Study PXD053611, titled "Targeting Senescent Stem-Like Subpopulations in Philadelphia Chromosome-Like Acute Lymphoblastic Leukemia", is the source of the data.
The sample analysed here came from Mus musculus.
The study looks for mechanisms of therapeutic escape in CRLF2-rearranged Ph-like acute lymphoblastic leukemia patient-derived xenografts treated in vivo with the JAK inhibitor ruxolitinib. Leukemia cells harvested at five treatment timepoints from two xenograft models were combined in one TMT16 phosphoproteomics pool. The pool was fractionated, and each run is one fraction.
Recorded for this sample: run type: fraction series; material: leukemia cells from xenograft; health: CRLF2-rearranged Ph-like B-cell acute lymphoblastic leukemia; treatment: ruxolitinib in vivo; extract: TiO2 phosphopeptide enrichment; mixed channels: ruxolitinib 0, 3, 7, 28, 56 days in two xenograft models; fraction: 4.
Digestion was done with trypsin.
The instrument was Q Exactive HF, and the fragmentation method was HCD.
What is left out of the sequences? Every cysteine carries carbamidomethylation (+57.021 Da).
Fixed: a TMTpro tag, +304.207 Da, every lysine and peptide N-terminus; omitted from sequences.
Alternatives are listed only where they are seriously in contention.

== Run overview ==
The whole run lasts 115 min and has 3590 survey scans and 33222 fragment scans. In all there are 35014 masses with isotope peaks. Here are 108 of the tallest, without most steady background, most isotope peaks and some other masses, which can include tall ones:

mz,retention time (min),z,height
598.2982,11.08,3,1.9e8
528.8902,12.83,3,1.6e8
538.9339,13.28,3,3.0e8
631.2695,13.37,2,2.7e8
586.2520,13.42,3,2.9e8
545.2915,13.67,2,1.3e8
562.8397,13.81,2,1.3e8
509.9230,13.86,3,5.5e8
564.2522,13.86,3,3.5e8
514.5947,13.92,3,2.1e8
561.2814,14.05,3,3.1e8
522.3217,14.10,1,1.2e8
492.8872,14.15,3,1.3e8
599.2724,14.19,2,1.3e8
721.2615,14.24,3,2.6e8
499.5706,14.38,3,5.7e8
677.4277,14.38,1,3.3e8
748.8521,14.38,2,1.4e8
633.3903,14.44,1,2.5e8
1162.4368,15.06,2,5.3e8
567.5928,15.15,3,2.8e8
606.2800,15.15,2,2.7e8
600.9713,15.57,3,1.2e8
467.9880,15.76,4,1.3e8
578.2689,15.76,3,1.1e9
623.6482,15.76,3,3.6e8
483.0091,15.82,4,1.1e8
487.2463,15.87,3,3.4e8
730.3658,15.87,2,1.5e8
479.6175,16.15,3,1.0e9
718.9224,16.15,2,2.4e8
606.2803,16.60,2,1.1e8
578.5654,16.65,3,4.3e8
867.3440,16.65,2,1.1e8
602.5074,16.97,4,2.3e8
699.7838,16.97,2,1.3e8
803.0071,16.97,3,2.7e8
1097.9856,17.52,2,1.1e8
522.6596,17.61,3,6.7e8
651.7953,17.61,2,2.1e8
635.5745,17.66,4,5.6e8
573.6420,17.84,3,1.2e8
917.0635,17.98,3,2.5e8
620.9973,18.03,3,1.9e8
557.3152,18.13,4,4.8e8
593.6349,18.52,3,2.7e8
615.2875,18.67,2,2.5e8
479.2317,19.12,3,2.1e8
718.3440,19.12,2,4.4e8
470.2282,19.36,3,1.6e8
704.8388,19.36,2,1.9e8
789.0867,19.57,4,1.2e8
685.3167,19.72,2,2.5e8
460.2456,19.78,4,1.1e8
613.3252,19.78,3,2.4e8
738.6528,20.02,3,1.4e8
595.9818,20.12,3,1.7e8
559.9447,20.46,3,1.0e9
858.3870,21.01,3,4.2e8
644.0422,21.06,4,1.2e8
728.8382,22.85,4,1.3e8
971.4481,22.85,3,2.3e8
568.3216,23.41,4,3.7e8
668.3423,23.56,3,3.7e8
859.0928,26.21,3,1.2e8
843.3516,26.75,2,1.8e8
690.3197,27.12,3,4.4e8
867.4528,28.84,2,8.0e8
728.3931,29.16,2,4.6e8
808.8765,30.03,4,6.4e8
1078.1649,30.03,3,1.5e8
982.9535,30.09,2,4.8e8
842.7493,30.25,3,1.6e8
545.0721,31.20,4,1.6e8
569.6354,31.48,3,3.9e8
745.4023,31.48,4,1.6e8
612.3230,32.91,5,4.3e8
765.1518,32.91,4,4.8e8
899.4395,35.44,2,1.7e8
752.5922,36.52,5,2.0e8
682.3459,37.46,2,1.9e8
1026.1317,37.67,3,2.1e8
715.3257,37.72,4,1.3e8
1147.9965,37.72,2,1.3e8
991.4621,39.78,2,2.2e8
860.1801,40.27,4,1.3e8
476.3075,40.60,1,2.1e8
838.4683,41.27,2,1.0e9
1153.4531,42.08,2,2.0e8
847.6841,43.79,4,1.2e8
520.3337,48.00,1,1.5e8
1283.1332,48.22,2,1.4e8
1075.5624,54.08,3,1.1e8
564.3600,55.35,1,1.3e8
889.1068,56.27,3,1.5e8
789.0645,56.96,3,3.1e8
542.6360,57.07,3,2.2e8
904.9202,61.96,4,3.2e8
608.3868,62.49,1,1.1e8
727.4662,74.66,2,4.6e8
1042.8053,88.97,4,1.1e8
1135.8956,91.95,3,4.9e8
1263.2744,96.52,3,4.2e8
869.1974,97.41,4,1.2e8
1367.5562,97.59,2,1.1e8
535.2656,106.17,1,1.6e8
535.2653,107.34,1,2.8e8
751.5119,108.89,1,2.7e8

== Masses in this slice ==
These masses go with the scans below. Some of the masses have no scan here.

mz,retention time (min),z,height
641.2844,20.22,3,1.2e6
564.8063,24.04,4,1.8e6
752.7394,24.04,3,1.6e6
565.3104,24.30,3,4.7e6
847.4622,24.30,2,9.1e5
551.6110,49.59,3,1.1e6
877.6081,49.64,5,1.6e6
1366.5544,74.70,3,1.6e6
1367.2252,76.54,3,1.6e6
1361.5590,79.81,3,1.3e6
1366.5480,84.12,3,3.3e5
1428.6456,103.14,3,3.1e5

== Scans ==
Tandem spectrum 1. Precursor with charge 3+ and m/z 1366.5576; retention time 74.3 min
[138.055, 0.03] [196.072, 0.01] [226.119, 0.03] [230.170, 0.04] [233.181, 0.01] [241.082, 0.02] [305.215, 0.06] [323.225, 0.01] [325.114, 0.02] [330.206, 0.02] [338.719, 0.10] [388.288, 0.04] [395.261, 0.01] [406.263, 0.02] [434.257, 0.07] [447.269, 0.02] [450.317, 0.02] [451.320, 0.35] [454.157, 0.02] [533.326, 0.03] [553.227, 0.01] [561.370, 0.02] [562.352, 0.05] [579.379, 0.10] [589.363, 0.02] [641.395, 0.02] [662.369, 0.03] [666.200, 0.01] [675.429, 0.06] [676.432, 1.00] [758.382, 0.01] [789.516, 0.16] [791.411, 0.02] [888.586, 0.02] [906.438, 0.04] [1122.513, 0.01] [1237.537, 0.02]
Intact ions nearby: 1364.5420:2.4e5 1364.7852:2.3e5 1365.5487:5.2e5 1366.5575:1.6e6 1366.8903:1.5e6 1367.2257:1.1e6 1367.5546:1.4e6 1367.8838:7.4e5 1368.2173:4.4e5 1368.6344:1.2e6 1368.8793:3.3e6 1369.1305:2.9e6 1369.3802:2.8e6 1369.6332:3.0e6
Leading candidate: EVEEDSEDEEM(+15.99)S(+79.97)EDEDDS(+79.97)SGEEEVVIPQK - unlikely; EVEEDSEDEEM(+15.99)S(+79.97)EDEDDSS(+79.97)GEEEVVIPQK - unlikely; EVEEDSEDEEM(+15.99)SEDEDDS(+79.97)S(+79.97)GEEEVVIPQK - unlikely
Positional isomers that this scan does not fully resolve.
Fragment matches (best match):
mz,ion
451.320,y1
579.379,y2
676.432,y3
338.719,y3++
789.516,y4
395.261,y4++
888.586,y5
434.257,b1
533.326,b2
662.369,b3
791.411,b4
906.438,b5
1122.513,b7
1237.537,b8
561.370,y2-H2O
562.352,y2-NH3
330.206,y3-NH3++
406.263,a1
226.119,int(PQ)
305.215,whole tag

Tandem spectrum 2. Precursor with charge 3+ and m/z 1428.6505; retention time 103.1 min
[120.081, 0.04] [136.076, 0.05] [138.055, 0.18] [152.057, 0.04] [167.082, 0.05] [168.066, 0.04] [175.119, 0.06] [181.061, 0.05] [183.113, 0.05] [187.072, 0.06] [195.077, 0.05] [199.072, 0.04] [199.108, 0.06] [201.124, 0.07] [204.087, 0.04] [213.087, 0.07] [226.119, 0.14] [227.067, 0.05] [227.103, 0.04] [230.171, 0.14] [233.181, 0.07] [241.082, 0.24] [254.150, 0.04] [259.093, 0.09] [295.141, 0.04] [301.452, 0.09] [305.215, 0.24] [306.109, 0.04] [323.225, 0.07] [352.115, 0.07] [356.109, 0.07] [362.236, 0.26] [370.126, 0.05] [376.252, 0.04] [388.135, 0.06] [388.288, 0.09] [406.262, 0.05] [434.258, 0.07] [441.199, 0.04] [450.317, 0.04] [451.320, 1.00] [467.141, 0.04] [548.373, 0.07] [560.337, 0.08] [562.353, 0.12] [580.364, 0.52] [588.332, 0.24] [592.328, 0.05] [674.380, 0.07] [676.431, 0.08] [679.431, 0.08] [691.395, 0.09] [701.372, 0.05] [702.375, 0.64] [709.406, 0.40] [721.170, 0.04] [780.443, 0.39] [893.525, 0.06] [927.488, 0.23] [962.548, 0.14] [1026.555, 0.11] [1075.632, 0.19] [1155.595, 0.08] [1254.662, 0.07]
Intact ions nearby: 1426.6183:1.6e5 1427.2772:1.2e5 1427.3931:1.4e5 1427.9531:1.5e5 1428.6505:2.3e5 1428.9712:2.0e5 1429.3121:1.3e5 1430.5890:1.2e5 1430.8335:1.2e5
Leading candidate: GPENPQVEVLS(+79.97)EEEGEEEEEEEDILS(+79.97)LAEEK as its M+1 isotope - confident
Fragment matches:
mz,ion
451.320,y1
580.364,y2
709.406,y3
780.443,y4
893.525,y5
362.236,b1
588.332,b3
702.375,b4
927.488,b6
1026.555,b7
1155.595,b8
1254.662,b9
562.353,y2-H2O
691.395,y3-H2O
962.548,y6-H3PO4
1075.632,y7-H3PO4
560.337,a3
674.380,a4
187.072,int(EG)
199.108,int(PE-CO)
226.119,int(PQ)
227.103,int(PE)
241.082,int(EE-H2O)
259.093,int(EE)
370.126,int(EEE-H2O)
388.135,int(EEE)
305.215,whole tag

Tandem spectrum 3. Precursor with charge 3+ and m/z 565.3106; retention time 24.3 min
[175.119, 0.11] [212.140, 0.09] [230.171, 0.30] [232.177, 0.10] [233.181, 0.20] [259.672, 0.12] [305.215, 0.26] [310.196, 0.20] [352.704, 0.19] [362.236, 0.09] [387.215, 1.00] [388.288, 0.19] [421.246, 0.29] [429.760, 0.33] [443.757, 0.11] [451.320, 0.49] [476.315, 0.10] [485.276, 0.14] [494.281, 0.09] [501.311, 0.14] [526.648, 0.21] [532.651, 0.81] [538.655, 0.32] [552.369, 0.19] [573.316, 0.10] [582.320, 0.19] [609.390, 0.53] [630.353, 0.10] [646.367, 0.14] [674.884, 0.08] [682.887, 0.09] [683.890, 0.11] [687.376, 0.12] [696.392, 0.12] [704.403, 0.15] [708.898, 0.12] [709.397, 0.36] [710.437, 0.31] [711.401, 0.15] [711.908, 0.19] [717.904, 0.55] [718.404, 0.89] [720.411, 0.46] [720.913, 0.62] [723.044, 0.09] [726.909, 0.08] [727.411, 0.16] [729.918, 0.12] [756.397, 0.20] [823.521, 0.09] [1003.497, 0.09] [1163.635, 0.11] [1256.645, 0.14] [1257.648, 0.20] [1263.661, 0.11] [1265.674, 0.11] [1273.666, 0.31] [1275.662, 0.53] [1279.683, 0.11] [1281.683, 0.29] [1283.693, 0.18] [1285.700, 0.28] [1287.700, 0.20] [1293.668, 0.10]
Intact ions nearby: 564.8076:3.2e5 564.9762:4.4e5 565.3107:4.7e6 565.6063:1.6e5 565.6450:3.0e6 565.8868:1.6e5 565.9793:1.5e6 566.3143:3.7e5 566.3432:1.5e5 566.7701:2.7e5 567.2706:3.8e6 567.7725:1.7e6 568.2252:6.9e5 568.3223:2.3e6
Leading candidate: GREGS(+79.97)LTGTK - confident
Fragment matches:
mz,ion
451.320,y1
552.369,y2
609.390,y3
710.437,y4
823.521,y5
362.236,b1
259.672,b2++
704.403,b4
352.704,b4++
501.311,b2-NH3
630.353,b3-NH3
687.376,b4-NH3
387.215,b5-H3PO4++
443.757,b6-H3PO4++
494.281,b7-H3PO4++
573.316,b9-H3PO4++
532.651,precursor-H3PO4+++
305.215,whole tag

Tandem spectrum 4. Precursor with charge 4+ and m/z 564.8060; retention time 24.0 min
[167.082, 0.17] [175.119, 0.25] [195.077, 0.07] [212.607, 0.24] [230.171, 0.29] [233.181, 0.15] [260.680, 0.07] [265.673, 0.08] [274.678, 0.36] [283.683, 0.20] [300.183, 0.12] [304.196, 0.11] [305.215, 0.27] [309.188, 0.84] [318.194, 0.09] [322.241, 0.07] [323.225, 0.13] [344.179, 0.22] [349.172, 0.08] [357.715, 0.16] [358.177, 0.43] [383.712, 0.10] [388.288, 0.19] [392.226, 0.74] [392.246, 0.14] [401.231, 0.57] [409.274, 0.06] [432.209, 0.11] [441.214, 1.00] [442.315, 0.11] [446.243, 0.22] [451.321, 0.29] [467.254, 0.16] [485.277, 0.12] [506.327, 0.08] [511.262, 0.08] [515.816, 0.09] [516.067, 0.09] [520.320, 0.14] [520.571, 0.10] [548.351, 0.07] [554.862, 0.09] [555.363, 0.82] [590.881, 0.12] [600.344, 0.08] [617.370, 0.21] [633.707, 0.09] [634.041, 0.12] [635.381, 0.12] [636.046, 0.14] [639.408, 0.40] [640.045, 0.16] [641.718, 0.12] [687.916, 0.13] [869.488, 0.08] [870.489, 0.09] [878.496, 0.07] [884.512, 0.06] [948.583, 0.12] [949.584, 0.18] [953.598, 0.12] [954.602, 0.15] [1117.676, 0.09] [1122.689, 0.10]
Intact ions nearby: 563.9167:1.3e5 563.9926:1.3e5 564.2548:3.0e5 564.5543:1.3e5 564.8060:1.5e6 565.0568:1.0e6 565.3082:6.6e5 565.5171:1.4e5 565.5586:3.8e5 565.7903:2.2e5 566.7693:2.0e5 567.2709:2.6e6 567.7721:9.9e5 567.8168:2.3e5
Leading candidate: SRS(+79.97)PS(+79.97)PAPEKK - confident
Fragment matches:
mz,ion
451.321,y1
442.315,y2++
555.363,y4++
590.881,y5++
639.408,y6++
392.246,b1
548.351,b2
274.678,b2++
358.177,b3++
265.673,b2-H2O++
617.370,b3-H3PO4
309.188,b3-H3PO4++
349.172,b3-H2O++
357.715,b4-H3PO4++
441.214,b5-H3PO4++
305.215,whole tag

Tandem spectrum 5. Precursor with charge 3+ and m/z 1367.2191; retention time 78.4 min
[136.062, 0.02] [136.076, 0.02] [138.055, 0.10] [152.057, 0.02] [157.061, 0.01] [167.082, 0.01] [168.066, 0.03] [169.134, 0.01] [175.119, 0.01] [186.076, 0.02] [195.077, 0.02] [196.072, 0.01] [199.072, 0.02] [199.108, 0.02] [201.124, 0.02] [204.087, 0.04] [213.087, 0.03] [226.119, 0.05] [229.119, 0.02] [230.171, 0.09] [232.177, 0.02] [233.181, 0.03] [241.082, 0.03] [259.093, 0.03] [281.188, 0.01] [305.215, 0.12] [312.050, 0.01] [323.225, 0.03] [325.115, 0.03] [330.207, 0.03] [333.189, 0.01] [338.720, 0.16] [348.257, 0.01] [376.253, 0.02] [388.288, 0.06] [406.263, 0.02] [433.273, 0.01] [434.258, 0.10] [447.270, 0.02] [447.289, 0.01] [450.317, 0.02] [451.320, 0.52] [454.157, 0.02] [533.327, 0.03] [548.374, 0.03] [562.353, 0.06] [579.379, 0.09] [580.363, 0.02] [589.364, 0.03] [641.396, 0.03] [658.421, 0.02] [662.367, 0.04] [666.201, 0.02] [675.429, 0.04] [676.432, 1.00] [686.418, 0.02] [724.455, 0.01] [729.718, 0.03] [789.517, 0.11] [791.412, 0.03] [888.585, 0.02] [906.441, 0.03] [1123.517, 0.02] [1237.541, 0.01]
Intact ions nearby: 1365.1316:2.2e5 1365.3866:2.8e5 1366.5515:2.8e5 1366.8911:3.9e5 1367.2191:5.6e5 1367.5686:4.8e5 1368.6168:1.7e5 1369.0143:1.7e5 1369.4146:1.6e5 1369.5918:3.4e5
Leading candidate: EVEEDSEDEEM(+15.99)SEDEDDS(+79.97)S(+79.97)GEEEVVIPQK as its M+2 isotope - unlikely; EVEEDSEDEEM(+15.99)S(+79.97)EDEDDS(+79.97)SGEEEVVIPQK as its M+2 isotope - unlikely; EVEEDSEDEEM(+15.99)S(+79.97)EDEDDSS(+79.97)GEEEVVIPQK as its M+2 isotope - unlikely; EVEEDS(+79.97)EDEEM(+15.99)SEDEDDS(+79.97)SGEEEVVIPQK as its M+2 isotope - unlikely
Positional isomers that this scan does not fully resolve.
Fragment matches (best match):
mz,ion
451.320,y1
579.379,y2
676.432,y3
338.720,y3++
789.517,y4
888.585,y5
434.258,b1
533.327,b2
662.367,b3
791.412,b4
906.441,b5
1237.541,b8
562.353,y2-NH3
658.421,y3-H2O
330.207,y3-NH3++
406.263,a1
201.124,int(VE-CO)
226.119,int(PQ)
229.119,int(VE)
241.082,int(EE-H2O)
259.093,int(EE)
305.215,whole tag

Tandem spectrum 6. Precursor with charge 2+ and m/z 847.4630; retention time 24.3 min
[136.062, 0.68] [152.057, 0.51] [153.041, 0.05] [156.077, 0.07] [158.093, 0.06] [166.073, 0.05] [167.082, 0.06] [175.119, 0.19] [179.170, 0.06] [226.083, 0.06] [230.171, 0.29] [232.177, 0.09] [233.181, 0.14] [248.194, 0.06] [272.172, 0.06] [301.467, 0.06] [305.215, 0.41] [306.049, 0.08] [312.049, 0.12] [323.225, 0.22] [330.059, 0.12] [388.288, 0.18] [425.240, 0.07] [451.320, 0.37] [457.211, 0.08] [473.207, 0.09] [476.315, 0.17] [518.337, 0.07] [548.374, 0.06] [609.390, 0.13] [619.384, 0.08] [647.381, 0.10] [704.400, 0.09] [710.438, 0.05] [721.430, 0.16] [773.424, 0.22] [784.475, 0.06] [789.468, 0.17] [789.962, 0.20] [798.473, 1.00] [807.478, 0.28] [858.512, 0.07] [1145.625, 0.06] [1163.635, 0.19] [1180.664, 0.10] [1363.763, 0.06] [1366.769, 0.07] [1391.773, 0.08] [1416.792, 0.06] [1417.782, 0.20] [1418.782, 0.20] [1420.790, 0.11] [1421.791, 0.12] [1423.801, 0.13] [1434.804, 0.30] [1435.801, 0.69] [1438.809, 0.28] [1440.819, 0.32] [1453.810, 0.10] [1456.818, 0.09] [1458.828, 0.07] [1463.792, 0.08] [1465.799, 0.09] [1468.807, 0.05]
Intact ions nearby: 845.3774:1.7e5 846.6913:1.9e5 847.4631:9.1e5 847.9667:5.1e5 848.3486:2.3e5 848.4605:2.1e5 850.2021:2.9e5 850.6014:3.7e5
The same neutral mass as scan 3, at another charge and at about the same time. The peaks in common include scan 3's b4, y1, y3 and y4.
Leading candidate: GREGS(+79.97)LTGTK - confident
Fragment matches:
mz,ion
451.320,y1
609.390,y3
710.438,y4
518.337,b2
647.381,b3
704.400,b4
773.424,b5-H3PO4
1145.625,b9-H3PO4
619.384,a3
798.473,precursor-H3PO4++
305.215,whole tag

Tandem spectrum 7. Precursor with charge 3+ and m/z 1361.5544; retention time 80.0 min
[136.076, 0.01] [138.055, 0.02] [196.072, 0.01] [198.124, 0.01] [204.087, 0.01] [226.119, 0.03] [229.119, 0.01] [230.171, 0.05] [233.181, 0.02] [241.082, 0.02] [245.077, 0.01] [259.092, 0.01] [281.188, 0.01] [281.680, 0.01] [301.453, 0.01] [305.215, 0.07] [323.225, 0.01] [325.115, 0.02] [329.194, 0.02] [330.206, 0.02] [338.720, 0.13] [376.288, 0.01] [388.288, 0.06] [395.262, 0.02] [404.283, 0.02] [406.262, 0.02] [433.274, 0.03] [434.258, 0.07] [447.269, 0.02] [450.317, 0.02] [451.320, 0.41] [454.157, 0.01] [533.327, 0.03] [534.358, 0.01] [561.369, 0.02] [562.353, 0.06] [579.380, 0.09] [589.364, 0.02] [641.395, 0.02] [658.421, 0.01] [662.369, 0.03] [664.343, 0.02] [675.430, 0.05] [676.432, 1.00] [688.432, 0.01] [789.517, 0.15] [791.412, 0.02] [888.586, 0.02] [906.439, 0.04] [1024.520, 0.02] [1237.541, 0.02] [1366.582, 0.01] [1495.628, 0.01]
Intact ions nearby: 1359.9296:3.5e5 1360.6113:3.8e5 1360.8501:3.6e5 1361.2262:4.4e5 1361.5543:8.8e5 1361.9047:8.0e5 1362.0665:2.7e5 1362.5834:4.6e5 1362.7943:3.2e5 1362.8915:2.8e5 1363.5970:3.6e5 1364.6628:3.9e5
Leading candidate: EVEEDSEDEEMS(+79.97)EDEDDS(+79.97)SGEEEVVIPQK as its M+1 isotope - unlikely; EVEEDSEDEEMS(+79.97)EDEDDSS(+79.97)GEEEVVIPQK as its M+1 isotope - unlikely; EVEEDSEDEEMSEDEDDS(+79.97)S(+79.97)GEEEVVIPQK as its M+1 isotope - unlikely
Positional isomers that this scan does not fully resolve.
Fragment matches (best match):
mz,ion
451.320,y1
579.380,y2
676.432,y3
338.720,y3++
789.517,y4
395.262,y4++
888.586,y5
434.258,b1
533.327,b2
662.369,b3
791.412,b4
906.439,b5
1237.541,b8
1366.582,b9
1495.628,b10
561.369,y2-H2O
562.353,y2-NH3
281.680,y2-NH3++
658.421,y3-H2O
330.206,y3-NH3++
406.262,a1
198.124,int(PQ-CO)
226.119,int(PQ)
229.119,int(VE)
241.082,int(EE-H2O)
245.077,int(ED)
259.092,int(EE)
305.215,whole tag

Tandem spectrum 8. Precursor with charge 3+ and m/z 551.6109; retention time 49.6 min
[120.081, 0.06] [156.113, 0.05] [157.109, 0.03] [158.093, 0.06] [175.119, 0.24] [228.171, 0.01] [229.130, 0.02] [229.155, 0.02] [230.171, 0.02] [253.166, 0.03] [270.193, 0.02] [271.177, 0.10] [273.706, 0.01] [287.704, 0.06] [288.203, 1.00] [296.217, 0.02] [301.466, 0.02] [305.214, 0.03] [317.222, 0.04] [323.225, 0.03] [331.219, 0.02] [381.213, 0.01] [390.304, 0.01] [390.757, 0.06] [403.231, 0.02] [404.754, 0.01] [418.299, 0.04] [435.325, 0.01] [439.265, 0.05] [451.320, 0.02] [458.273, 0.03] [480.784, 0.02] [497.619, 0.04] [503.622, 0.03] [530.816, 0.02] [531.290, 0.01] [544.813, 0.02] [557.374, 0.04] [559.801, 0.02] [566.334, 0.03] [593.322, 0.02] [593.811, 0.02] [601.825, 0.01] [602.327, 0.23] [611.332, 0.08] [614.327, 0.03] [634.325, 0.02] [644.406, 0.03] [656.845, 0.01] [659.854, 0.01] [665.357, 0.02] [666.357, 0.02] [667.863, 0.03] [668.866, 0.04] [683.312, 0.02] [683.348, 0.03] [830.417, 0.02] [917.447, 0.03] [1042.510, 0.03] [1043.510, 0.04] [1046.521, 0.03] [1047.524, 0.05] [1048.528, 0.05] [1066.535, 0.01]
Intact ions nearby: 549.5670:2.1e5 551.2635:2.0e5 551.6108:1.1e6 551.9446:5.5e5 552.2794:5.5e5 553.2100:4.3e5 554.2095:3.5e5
Leading candidate: LRSFS(+79.97)M(+15.99)QDLR - confident
Fragment matches:
mz,ion
175.119,y1
288.203,y2
403.231,y3
531.290,y4
418.299,b1
287.704,b2++
331.219,b3++
404.754,b4++
683.312,b8++
157.109,y1-H2O
158.093,y1-NH3
270.193,y2-H2O
271.177,y2-NH3
614.327,y5-CH4SO
557.374,b2-NH3
644.406,b3-NH3
439.265,b5-H3PO4++
634.325,b8-H3PO4++
390.304,a1
120.081,F immonium
305.214,whole tag

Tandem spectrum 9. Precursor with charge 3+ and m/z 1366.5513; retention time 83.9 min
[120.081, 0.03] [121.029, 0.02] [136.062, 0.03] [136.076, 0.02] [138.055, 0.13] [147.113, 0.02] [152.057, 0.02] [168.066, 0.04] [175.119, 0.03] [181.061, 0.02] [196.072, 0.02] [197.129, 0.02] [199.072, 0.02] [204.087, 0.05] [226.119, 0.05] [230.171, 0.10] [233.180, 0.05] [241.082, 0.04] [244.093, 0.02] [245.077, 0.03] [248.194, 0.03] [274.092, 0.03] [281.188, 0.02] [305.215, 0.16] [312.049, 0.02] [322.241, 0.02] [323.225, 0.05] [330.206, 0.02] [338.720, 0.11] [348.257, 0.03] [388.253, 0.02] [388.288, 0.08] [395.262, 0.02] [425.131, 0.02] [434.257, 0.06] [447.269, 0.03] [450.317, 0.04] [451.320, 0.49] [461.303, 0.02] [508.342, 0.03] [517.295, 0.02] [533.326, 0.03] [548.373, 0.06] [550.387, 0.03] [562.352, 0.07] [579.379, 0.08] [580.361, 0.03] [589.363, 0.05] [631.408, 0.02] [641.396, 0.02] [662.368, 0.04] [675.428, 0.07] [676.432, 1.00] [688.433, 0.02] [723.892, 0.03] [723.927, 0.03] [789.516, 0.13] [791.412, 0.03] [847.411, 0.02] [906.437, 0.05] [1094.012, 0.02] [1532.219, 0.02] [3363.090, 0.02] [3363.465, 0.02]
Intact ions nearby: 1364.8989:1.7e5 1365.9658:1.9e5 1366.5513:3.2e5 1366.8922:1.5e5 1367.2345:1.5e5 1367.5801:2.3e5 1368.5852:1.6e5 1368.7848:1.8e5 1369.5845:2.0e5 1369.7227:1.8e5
Leading candidate: EVEEDS(+79.97)EDEEM(+15.99)SEDEDDS(+79.97)SGEEEVVIPQK - unlikely; EVEEDS(+79.97)EDEEM(+15.99)SEDEDDSS(+79.97)GEEEVVIPQK - unlikely; EVEEDS(+79.97)EDEEM(+15.99)S(+79.97)EDEDDSSGEEEVVIPQK - unlikely; EVEEDSEDEEM(+15.99)SEDEDDS(+79.97)S(+79.97)GEEEVVIPQK - unlikely
Positional isomers that this scan does not fully resolve.
Fragment matches (best match):
mz,ion
451.320,y1
579.379,y2
676.432,y3
338.720,y3++
789.516,y4
395.262,y4++
434.257,b1
533.326,b2
662.368,b3
791.412,b4
906.437,b5
562.352,y2-NH3
330.206,y3-NH3++
226.119,int(PQ)
245.077,int(ED)
305.215,whole tag

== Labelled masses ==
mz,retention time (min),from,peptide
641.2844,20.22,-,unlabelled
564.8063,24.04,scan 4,SRS(+79.97)PS(+79.97)PAPEKK
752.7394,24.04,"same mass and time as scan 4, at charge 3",SRS(+79.97)PS(+79.97)PAPEKK
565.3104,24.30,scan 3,GREGS(+79.97)LTGTK
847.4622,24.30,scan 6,GREGS(+79.97)LTGTK
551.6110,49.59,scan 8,LRSFS(+79.97)M(+15.99)QDLR
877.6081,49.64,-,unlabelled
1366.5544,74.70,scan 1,EVEEDSEDEEM(+15.99)S(+79.97)EDEDDS(+79.97)SGEEEVVIPQK (site uncertain)
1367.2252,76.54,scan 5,EVEEDSEDEEM(+15.99)SEDEDDS(+79.97)S(+79.97)GEEEVVIPQK as its M+2 isotope (only a guess)
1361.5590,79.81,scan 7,EVEEDSEDEEMS(+79.97)EDEDDS(+79.97)SGEEEVVIPQK as its M+1 isotope (site uncertain)
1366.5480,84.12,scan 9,EVEEDS(+79.97)EDEEM(+15.99)SEDEDDS(+79.97)SGEEEVVIPQK (only a guess)
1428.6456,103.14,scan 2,GPENPQVEVLS(+79.97)EEEGEEEEEEEDILS(+79.97)LAEEK as its M+1 isotope